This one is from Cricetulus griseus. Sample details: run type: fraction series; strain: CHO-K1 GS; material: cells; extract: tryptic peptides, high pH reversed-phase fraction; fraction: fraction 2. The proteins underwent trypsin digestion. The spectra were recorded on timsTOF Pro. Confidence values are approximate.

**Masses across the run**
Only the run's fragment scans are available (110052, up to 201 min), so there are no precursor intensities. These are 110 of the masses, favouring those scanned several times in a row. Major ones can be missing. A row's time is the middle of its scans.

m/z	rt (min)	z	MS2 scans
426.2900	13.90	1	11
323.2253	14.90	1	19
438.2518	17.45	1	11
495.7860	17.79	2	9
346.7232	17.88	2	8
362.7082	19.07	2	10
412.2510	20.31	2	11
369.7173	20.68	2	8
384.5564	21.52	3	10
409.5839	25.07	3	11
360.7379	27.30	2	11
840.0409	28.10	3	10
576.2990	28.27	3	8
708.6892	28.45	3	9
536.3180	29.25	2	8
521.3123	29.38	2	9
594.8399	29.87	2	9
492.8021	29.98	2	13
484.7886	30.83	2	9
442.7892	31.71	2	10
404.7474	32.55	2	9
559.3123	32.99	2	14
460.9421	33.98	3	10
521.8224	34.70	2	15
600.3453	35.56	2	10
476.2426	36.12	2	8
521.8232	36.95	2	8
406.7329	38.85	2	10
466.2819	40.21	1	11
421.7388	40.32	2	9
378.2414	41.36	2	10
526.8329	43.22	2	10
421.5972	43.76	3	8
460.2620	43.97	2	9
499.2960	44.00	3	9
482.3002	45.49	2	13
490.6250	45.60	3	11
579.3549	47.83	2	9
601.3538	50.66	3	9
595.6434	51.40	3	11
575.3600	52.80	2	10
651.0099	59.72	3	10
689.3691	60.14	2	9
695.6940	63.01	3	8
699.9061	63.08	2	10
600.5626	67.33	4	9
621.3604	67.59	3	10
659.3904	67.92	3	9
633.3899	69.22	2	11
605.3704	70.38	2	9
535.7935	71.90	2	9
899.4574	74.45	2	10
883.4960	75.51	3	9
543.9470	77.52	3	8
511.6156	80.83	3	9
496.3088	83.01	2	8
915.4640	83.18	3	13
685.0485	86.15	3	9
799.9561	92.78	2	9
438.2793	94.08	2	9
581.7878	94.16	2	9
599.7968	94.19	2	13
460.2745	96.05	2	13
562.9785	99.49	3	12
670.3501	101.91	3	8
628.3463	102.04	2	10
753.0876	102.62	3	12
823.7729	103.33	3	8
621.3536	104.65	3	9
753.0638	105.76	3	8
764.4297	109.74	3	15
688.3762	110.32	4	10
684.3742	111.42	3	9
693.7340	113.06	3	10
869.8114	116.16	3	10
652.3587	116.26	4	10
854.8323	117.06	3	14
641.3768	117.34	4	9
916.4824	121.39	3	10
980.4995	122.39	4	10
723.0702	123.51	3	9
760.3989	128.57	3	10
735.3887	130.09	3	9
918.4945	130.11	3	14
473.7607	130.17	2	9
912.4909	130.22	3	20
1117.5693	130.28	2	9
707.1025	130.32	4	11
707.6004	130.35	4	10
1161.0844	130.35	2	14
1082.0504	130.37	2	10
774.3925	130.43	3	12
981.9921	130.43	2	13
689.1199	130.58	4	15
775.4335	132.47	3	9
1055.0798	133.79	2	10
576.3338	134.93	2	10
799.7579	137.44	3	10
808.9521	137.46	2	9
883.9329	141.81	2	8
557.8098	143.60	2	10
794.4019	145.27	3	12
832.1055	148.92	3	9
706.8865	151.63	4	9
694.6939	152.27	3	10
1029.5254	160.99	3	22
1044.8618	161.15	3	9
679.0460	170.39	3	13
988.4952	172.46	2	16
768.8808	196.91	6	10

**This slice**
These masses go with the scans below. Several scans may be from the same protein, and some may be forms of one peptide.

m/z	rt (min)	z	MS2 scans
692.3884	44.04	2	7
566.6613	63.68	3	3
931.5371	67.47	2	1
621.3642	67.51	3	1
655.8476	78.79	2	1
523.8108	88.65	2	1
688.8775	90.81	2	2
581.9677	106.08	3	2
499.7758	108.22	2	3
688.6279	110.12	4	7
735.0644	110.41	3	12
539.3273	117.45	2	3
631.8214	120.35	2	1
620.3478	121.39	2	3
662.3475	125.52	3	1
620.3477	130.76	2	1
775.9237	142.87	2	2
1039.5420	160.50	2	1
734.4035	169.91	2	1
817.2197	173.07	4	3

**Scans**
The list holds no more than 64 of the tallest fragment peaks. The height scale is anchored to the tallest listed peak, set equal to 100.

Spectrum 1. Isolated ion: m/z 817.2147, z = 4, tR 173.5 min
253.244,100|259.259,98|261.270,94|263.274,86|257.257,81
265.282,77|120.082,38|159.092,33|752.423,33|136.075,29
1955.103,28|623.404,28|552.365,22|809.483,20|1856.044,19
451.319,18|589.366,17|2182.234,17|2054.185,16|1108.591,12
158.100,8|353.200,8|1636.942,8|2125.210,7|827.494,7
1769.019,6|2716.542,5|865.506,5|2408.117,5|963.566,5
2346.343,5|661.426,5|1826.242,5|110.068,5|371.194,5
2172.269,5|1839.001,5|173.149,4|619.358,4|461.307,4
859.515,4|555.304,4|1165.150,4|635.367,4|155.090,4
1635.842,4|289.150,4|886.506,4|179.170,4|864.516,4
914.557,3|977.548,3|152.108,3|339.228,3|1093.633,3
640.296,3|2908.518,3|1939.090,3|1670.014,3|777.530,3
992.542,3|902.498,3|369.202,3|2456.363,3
Identified fragments:
451.319,y1
552.365,y2
623.404,y3
809.483,y4
461.307,b2
589.366,b3
752.423,b4
865.506,b5
1108.591,b7
827.494,b9++
1769.019,b10
1856.044,b11
1955.103,b12
2054.185,b13
2125.210,b14
2182.234,b15
1165.150,b16++
1636.942,b9-NH3
1839.001,b11-NH3
635.367,internal K(tmtpro)DS
120.082,immonium F
136.075,immonium Y
159.092,immonium W
Proposed sequence: (tmtpro)-GVQYLNEIK(tmtpro)DSVVAGFQWATK(tmtpro) [confident]
Source protein: Elongation factor 2 (EEF2, P09445)

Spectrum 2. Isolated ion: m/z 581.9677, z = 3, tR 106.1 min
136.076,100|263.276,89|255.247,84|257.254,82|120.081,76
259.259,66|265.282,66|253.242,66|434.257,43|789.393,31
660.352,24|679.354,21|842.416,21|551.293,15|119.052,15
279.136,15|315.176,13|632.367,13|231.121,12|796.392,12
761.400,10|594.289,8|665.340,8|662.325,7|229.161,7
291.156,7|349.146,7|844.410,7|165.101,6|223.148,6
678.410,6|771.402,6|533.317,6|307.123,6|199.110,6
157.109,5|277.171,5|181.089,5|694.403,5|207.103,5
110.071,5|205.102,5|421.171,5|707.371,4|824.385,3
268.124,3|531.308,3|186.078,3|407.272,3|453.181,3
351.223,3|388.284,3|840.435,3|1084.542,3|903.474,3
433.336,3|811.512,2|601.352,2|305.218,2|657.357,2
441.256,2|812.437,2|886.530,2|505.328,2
Identified fragments:
551.293,y4
679.354,y5
842.416,y6
1084.542,y8
434.257,b1
531.308,b2
660.352,b3
789.393,b4
157.109,y1-H2O
662.325,y5-NH3
761.400,a4
120.081,immonium F
136.076,immonium Y
Proposed sequence: (tmtpro)-EPEELYQTFQR [confident]
Source protein: Elongation factor 2 (EEF2, P09445)

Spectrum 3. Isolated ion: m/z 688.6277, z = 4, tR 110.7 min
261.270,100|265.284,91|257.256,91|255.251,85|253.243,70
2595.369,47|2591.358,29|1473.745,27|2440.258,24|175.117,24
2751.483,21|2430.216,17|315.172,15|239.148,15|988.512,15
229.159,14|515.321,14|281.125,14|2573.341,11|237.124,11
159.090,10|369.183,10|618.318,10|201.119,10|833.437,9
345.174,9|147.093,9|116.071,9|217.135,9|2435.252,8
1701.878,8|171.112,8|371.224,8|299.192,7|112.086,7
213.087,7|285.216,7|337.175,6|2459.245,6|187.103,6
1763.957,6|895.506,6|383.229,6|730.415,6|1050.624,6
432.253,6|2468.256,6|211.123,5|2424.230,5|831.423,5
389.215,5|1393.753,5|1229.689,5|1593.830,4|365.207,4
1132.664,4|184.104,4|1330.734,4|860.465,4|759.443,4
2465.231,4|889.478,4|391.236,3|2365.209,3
Identified fragments:
175.117,y1
432.253,y4
618.318,y6
1050.624,y7
389.215,y8+++
1393.753,y10
1593.830,y12
1763.957,y14
988.512,y16++
1229.689,b9
1473.745,b11
1701.878,b13
315.172,y3-H2O
515.321,b2-NH3
759.443,b4-NH3
2751.483,p
112.086,immonium R-NH3
Proposed sequence: (tmtpro)-ARPFPDGLAEDIDK(tmtpro)GEVSAR [confident]
Source protein: Elongation factor 2 (EEF2, P09445)

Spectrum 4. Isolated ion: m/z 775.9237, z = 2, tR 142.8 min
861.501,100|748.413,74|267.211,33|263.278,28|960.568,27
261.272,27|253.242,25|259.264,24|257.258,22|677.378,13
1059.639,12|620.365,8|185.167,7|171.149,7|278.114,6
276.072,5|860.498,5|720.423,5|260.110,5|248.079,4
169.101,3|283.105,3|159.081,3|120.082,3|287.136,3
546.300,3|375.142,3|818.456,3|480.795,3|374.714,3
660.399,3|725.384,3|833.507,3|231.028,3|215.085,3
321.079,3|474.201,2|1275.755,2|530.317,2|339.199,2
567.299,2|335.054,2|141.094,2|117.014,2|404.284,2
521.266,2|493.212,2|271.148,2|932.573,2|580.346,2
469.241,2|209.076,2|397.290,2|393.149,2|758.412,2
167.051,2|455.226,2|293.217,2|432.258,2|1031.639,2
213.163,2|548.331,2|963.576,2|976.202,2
Identified fragments:
278.114,y2
393.149,y3
404.284,b1
620.365,b3
677.378,b4
748.413,b5
861.501,b6
960.568,b7
1059.639,b8
474.201,y4-H2O
720.423,a5
833.507,a6
932.573,a7
1031.639,a8
Proposed sequence: (tmtpro)-VTDGALVVVDC(cam)V [confident]
Source protein: Elongation factor 2 (EEF2, P09445)

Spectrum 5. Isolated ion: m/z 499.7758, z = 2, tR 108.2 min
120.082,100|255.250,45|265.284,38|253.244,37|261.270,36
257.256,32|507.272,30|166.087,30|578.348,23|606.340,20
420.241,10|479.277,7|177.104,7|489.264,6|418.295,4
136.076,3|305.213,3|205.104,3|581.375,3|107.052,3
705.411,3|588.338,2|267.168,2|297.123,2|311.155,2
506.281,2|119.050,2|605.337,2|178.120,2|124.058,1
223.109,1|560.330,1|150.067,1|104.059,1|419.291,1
Identified fragments:
166.087,y1
223.109,y2
420.241,b1
507.272,b2
606.340,b3
705.411,b4
489.264,b2-H2O
588.338,b3-H2O
479.277,a2
578.348,a3
120.082,immonium F
305.213,intact tag
Proposed sequence: (tmtpro)-DSVVAGF [confident]
Source protein: Elongation factor 2 (EEF2, P09445)

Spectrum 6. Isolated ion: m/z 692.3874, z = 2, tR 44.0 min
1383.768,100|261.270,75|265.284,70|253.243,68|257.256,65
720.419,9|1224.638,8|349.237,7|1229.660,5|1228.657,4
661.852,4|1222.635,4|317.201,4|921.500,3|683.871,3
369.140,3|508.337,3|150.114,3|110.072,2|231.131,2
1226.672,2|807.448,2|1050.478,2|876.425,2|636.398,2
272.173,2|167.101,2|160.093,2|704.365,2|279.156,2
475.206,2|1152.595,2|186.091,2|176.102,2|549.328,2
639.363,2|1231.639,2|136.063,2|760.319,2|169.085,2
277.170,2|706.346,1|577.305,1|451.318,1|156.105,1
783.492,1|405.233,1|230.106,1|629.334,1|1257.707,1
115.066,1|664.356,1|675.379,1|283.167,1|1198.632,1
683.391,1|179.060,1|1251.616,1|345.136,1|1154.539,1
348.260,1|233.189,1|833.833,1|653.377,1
Identified fragments:
451.318,y1
508.337,y2
720.419,y4
807.448,y5
921.500,y6
664.356,b4
876.425,b6
549.328,a3
683.391,p-H2O++
683.871,p-NH3++
1383.768,p
Proposed sequence: (tmtpro)-SANSPDGK(tmtpro) [fairly confident]
Source protein: Elongation factor 2 (EEF2, P09445)

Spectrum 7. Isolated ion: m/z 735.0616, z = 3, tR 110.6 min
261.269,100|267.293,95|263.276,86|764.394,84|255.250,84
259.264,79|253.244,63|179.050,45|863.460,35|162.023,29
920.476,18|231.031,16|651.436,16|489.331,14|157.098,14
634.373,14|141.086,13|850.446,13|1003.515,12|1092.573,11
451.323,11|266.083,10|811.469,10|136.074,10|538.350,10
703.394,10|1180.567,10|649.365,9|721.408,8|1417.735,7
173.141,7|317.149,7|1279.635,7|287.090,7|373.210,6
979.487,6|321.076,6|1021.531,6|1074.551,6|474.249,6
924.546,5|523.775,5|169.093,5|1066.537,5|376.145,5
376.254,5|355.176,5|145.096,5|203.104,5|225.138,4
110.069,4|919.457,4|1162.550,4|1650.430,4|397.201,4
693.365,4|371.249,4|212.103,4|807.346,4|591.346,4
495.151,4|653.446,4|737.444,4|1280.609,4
Identified fragments:
451.323,y1
538.350,y2
651.436,y3
811.469,y4
924.546,y5
634.373,b3
721.408,b4
850.446,b5
979.487,b6
1066.537,b7
1180.567,b8
1279.635,b9
703.394,b4-H2O
1162.550,b8-H2O
Proposed sequence: (tmtpro)-ETVSEESNVLC(cam)LSK(tmtpro) [fairly confident]
Source protein: Elongation factor 2 (EEF2, P09445)

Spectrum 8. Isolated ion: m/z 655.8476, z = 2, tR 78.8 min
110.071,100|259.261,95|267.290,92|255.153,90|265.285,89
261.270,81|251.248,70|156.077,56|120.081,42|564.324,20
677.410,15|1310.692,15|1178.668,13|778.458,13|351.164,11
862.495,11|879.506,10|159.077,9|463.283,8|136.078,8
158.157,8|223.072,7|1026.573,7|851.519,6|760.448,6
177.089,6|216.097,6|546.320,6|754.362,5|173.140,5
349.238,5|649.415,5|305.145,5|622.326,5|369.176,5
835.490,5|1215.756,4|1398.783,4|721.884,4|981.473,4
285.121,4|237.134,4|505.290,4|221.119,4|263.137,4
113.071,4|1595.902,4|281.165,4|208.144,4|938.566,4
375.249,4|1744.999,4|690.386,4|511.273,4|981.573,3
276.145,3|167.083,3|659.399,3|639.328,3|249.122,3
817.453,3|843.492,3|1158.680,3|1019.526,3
Identified fragments:
156.077,y1
285.121,y2
463.283,b2
564.324,b3
677.410,b4
778.458,b5
879.506,b6
1026.573,b7
546.320,b3-H2O
659.399,b4-H2O
760.448,b5-H2O
649.415,a4
1310.692,p
110.071,immonium H
120.081,immonium F
Proposed sequence: (tmtpro)-TGTITTFEH [confident]
Source protein: Elongation factor 2 (EEF2, P09445)

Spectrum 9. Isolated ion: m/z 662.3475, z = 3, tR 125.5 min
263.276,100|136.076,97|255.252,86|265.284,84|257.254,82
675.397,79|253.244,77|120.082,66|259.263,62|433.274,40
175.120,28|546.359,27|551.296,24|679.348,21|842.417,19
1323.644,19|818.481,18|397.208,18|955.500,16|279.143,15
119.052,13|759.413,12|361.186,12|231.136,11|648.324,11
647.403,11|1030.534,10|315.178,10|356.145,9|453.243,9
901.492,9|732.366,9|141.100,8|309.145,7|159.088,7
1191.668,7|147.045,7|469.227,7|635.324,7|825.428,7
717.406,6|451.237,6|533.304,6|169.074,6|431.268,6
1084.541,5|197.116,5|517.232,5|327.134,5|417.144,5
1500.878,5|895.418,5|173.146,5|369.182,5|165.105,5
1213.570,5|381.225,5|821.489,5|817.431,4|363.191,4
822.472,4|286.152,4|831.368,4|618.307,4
Relative to scan 2, the neutral mass is about 241.14 Da heavier. Recurring here: scan 2's y4, y5, y6 and y8. Moved by the same mass: that scan's b1 to 675.397 (b3 here), b3 to 901.492 (b5 here), b4 to 1030.534 (b6 here).
Identified fragments:
175.120,y1
551.296,y4
679.348,y5
842.417,y6
955.500,y7
1084.541,y8
1213.570,y9
433.274,b1
546.359,b2
675.397,b3
901.492,b5
1030.534,b6
286.152,y2-NH3
647.403,a3
356.145,internal EPE
469.227,internal LEPE
120.082,immonium F
136.076,immonium Y
Proposed sequence: (tmtpro)-QLEPEELYQTFQR [confident]
Source protein: Elongation factor 2 (EEF2, P09445)

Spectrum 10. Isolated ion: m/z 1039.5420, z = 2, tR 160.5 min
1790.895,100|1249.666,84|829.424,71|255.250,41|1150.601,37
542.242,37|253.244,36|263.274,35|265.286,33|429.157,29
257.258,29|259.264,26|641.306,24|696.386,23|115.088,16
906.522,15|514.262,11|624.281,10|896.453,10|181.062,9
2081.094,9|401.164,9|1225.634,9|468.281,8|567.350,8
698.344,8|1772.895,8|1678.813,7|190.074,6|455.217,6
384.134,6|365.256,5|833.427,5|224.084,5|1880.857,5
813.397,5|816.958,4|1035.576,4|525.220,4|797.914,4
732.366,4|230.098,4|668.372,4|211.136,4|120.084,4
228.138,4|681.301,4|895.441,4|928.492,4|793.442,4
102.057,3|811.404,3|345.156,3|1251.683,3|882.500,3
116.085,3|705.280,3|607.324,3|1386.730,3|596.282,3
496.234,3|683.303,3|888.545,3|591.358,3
Identified fragments:
732.366,y7
829.424,y8
928.492,y9
468.281,b1
567.350,b2
696.386,b3
793.442,b4
906.522,b5
1035.576,b6
1150.601,b7
1249.666,b8
1790.895,b13
1772.895,b13-H2O
429.157,internal PC(cam)GN
455.217,internal PIED
542.242,internal PC(cam)GNI
641.306,internal PC(cam)GNIV
Proposed sequence: (tmtpro)-YVEPIEDVPC(cam)GNIVGL [confident]
Source protein: Elongation factor 2 (EEF2, P09445)

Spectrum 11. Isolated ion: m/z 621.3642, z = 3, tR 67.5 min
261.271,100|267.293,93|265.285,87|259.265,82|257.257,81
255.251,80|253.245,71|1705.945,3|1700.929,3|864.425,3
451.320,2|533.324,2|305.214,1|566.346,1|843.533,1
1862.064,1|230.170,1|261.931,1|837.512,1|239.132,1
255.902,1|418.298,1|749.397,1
Identified fragments:
451.320,y1
566.346,y2
418.298,b1
533.324,b2
749.397,b4
864.425,b5
1862.064,p
305.214,intact tag
Proposed sequence: (tmtpro)-LDSEDK(tmtpro)DK(tmtpro) [fairly confident]
Source protein: Elongation factor 2 (EEF2, P09445)

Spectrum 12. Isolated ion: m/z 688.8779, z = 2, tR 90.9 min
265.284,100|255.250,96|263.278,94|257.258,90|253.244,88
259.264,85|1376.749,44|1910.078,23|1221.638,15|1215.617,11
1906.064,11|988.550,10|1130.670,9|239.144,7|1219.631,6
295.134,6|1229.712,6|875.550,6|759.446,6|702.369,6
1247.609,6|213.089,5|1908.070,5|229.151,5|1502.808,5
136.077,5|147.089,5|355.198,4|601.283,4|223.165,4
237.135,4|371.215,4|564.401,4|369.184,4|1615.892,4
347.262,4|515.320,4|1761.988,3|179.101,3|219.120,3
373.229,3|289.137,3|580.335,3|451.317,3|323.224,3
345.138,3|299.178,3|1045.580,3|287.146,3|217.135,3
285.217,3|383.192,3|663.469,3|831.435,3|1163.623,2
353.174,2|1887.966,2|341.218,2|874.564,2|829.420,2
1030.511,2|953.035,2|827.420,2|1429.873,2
Identified fragments:
601.283,y6
988.550,b6
1045.580,b7
1229.712,b9
515.320,b2-NH3
759.446,b4-NH3
1376.749,p
Proposed sequence: (tmtpro)-ARPFPDGLAE [tentative]
Source protein: Elongation factor 2 (EEF2, P09445), if the peptide is right

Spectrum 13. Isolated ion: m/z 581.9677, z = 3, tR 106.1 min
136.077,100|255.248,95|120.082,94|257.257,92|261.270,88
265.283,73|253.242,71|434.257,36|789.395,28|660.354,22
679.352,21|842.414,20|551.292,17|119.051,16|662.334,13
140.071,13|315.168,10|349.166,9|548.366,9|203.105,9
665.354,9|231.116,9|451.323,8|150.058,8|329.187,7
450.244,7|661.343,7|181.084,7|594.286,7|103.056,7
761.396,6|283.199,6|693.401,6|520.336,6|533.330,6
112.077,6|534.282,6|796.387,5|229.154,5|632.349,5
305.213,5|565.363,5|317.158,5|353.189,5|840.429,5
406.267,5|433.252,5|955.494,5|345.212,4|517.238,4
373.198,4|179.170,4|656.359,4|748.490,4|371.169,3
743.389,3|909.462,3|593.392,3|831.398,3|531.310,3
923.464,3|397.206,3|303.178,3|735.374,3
The same precursor as scan 2 and at about the same time. Shared peaks include that scan's b1, b2, b3, b4, y4, y5 and y6.
Identified fragments:
303.178,y2
450.244,y3
551.292,y4
679.352,y5
842.414,y6
955.494,y7
434.257,b1
531.310,b2
660.354,b3
789.395,b4
661.343,y5-H2O
406.267,a1
761.396,a4
120.082,immonium F
136.077,immonium Y
305.213,intact tag
Proposed sequence: (tmtpro)-EPEELYQTFQR [confident]
Source protein: Elongation factor 2 (EEF2, P09445)

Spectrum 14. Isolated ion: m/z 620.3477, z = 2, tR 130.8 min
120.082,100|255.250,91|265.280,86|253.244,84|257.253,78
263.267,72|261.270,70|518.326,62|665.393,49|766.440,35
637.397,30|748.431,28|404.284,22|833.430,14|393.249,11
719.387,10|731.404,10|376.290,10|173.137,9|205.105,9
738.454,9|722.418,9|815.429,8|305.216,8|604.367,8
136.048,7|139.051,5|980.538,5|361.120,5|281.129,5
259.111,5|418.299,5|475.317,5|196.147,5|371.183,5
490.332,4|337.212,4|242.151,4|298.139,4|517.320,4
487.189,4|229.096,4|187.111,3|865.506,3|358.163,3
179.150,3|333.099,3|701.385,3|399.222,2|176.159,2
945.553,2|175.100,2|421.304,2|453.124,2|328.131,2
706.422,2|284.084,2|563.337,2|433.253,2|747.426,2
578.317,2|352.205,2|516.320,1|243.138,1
Identified fragments:
404.284,b1
518.326,b2
665.393,b3
766.440,b4
865.506,b5
980.538,b6
242.151,y2-H2O
358.163,y3-NH3
748.431,b4-H2O
376.290,a1
490.332,a2
637.397,a3
120.082,immonium F
305.216,intact tag
Proposed sequence: (tmtpro)-VNFTVDQI [fairly confident]
Source protein: Elongation factor 2 (EEF2, P09445)

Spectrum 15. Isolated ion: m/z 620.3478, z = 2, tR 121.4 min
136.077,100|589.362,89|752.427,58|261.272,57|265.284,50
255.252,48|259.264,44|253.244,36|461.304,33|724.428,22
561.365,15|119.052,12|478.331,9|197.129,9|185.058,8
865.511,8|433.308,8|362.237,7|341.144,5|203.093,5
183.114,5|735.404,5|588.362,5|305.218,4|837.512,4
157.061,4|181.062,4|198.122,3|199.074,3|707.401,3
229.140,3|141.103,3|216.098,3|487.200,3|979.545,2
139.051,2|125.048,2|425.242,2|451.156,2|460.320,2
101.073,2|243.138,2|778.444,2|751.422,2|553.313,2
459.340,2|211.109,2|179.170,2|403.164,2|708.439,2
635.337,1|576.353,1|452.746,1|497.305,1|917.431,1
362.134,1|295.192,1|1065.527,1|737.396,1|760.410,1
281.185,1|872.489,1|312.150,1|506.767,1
Relative to scan 1, the neutral mass is about 2026.15 Da lighter. The peaks in common include scan 1's b2, b3, b4 and b5.
Identified fragments:
362.237,b1
461.304,b2
589.362,b3
752.427,b4
865.511,b5
979.545,b6
735.404,b4-NH3
433.308,a2
561.365,a3
724.428,a4
837.512,a5
136.077,immonium Y
Proposed sequence: (tmtpro)-GVQYLNEI [fairly confident]
Source protein: Elongation factor 2 (EEF2, P09445)

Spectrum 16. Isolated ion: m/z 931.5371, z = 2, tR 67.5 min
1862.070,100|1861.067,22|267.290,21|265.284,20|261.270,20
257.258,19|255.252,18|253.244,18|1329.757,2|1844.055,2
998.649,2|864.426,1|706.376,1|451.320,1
Identified fragments:
451.320,y1
998.649,y3
1329.757,y6
864.426,b5
706.376,b7++
1862.070,p
Proposed sequence: (tmtpro)-LDSEDK(tmtpro)DK(tmtpro) [fairly confident]
Source protein: Elongation factor 2 (EEF2, P09445)

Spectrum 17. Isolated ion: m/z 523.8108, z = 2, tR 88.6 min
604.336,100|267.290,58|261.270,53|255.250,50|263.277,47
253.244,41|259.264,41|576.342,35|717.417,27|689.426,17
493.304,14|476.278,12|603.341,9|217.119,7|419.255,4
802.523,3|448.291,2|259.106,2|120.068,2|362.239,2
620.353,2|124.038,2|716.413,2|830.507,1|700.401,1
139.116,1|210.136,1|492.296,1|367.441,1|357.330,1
Identified fragments:
217.119,y2
362.239,b1
419.255,b2
476.278,b3
604.336,b4
717.417,b5
830.507,b6
700.401,b5-NH3
448.291,a3
576.342,a4
689.426,a5
Proposed sequence: (tmtpro)-GGGQIIPT [confident]
Source protein: Elongation factor 2 (EEF2, P09445)

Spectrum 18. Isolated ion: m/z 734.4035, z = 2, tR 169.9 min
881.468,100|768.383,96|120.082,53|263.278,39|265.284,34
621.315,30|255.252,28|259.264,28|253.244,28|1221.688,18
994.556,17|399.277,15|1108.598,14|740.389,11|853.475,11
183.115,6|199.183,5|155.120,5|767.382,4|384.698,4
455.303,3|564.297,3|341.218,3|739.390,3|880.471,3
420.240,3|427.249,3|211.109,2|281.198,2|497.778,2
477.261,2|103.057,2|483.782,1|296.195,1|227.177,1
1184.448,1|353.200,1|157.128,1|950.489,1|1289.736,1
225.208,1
Identified fragments:
420.240,b1
477.261,b2
564.297,b3
621.315,b4
768.383,b5
881.468,b6
994.556,b7
1108.598,b8
1221.688,b9
740.389,a5
853.475,a6
227.177,internal LI
341.218,internal LIN
120.082,immonium F
Proposed sequence: (tmtpro)-DGSGFLINLID [confident]
Source protein: Elongation factor 2 (EEF2, P09445)

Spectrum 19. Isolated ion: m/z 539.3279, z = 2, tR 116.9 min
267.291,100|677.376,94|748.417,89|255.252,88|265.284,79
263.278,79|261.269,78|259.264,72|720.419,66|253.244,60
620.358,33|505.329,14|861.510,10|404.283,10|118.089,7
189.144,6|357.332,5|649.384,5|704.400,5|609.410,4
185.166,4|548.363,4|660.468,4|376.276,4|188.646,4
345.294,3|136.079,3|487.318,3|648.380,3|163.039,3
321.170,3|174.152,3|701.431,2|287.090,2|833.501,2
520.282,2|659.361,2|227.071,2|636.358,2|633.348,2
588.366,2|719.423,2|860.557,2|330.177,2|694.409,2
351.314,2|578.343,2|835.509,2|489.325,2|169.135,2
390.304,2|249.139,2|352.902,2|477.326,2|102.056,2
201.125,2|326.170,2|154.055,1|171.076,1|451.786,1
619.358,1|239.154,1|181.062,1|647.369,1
Against scan 4, the neutral mass is about 473.19 Da lighter. Recurring here: scan 4's b1, b3, b4, b5 and b6.
Identified fragments:
404.283,b1
505.329,b2
620.358,b3
677.376,b4
748.417,b5
861.510,b6
487.318,b2-H2O
659.361,b4-H2O
649.384,a4
720.419,a5
833.501,a6
Proposed sequence: (tmtpro)-VTDGALVV [fairly confident]
Source protein: Elongation factor 2 (EEF2, P09445)

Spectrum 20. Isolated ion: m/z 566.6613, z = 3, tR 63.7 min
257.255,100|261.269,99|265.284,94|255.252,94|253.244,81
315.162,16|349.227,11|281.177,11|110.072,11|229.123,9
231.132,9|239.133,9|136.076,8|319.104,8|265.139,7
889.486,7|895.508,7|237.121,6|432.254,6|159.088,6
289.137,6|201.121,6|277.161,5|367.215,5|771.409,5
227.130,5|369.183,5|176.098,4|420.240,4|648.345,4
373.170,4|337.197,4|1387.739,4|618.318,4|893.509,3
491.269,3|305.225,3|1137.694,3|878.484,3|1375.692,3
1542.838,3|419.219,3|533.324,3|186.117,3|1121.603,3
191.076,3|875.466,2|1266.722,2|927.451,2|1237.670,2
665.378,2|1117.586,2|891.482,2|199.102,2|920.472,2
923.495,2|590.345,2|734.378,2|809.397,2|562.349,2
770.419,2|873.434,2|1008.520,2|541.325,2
Against scan 3, the neutral mass is about 1053.52 Da lighter. Recurring here: that scan's y4 and y6. Shifted by that mass: that scan's b13 to 648.345 (b3 here).
Identified fragments:
432.254,y4
618.318,y6
420.240,b1
533.324,b2
648.345,b3
1266.722,b6
Proposed sequence: (tmtpro)-DIDK(tmtpro)GEVSAR [leaning]
Source protein: Elongation factor 2 (EEF2, P09445), if the peptide is right

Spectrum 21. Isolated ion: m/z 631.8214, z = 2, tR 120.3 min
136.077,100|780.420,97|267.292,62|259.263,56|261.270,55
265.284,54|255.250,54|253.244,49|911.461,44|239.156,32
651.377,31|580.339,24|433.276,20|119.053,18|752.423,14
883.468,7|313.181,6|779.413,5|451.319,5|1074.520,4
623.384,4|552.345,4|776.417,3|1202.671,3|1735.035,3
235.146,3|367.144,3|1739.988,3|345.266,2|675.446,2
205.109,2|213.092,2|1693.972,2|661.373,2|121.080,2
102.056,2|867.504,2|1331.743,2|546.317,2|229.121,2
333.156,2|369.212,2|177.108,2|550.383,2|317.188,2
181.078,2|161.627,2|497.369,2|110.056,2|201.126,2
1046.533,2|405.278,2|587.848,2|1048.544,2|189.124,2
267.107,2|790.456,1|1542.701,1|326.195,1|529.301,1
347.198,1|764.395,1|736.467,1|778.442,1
Identified fragments:
189.124,y2
433.276,b1
580.339,b2
651.377,b3
780.420,b4
911.461,b5
1074.520,b6
405.278,a1
552.345,a2
623.384,a3
752.423,a4
883.468,a5
1046.533,a6
102.056,immonium E
136.077,immonium Y
Proposed sequence: (tmtpro)-QFAEMYVA [confident]
Source protein: Elongation factor 2 (EEF2, P09445)

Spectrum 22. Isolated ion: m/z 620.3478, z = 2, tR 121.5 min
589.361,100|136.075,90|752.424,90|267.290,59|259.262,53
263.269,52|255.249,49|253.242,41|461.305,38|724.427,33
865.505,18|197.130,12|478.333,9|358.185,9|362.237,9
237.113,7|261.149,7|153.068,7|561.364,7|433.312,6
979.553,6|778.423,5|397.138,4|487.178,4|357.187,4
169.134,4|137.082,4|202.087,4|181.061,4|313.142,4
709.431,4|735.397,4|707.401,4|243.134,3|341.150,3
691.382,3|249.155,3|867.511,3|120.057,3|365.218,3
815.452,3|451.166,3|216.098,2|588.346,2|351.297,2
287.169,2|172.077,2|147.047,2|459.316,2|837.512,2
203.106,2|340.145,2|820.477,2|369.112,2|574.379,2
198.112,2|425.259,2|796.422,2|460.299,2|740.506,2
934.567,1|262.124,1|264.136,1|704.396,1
The same precursor as scan 15 and at about the same time. Recurring here: scan 15's b1, b2, b3, b4, b5 and b6.
Identified fragments:
261.149,y2
362.237,b1
461.305,b2
589.361,b3
752.424,b4
865.505,b5
979.553,b6
243.134,y2-H2O
735.397,b4-NH3
433.312,a2
561.364,a3
724.427,a4
837.512,a5
136.075,immonium Y
Proposed sequence: (tmtpro)-GVQYLNEI [fairly confident]
Source protein: Elongation factor 2 (EEF2, P09445)

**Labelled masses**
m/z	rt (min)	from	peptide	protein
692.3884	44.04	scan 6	(tmtpro)-SANSPDGK(tmtpro)	EEF2
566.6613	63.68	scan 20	(tmtpro)-DIDK(tmtpro)GEVSAR (uncertain)	EEF2, if the peptide is right
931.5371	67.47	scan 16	(tmtpro)-LDSEDK(tmtpro)DK(tmtpro)	EEF2
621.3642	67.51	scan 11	(tmtpro)-LDSEDK(tmtpro)DK(tmtpro)	EEF2
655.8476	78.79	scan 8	(tmtpro)-TGTITTFEH	EEF2
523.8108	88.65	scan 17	(tmtpro)-GGGQIIPT	EEF2
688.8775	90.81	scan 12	(tmtpro)-ARPFPDGLAE (only a guess)	EEF2, if the peptide is right
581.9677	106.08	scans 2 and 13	(tmtpro)-EPEELYQTFQR	EEF2
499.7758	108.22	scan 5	(tmtpro)-DSVVAGF	EEF2
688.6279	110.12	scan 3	(tmtpro)-ARPFPDGLAEDIDK(tmtpro)GEVSAR	EEF2
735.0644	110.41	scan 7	(tmtpro)-ETVSEESNVLC(cam)LSK(tmtpro)	EEF2
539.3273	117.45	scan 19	(tmtpro)-VTDGALVV	EEF2
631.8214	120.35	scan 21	(tmtpro)-QFAEMYVA	EEF2
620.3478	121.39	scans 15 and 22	(tmtpro)-GVQYLNEI	EEF2
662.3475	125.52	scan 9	(tmtpro)-QLEPEELYQTFQR	EEF2
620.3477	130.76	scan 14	(tmtpro)-VNFTVDQI	EEF2
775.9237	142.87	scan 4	(tmtpro)-VTDGALVVVDC(cam)V	EEF2
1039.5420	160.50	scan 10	(tmtpro)-YVEPIEDVPC(cam)GNIVGL	EEF2
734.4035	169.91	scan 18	(tmtpro)-DGSGFLINLID	EEF2
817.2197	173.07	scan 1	(tmtpro)-GVQYLNEIK(tmtpro)DSVVAGFQWATK(tmtpro)	EEF2

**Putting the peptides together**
- Scans 1, 2, 3, 4, 5, 6, 7, 8, 9, 10, 11, 13, 14, 15, 16, 17, 18, 19, 21 and 22: 17 peptides of Elongation factor 2 (EEF2, P09445). These scans cover residues 2-9, 94-104, 121-132, 168-180, 227-234, 276-283, 323-330, 457-472, 482-490, 581-594, 606-625, 668-688 and 717-724 of its 858 residues. Scans 12 and 20 may belong here too.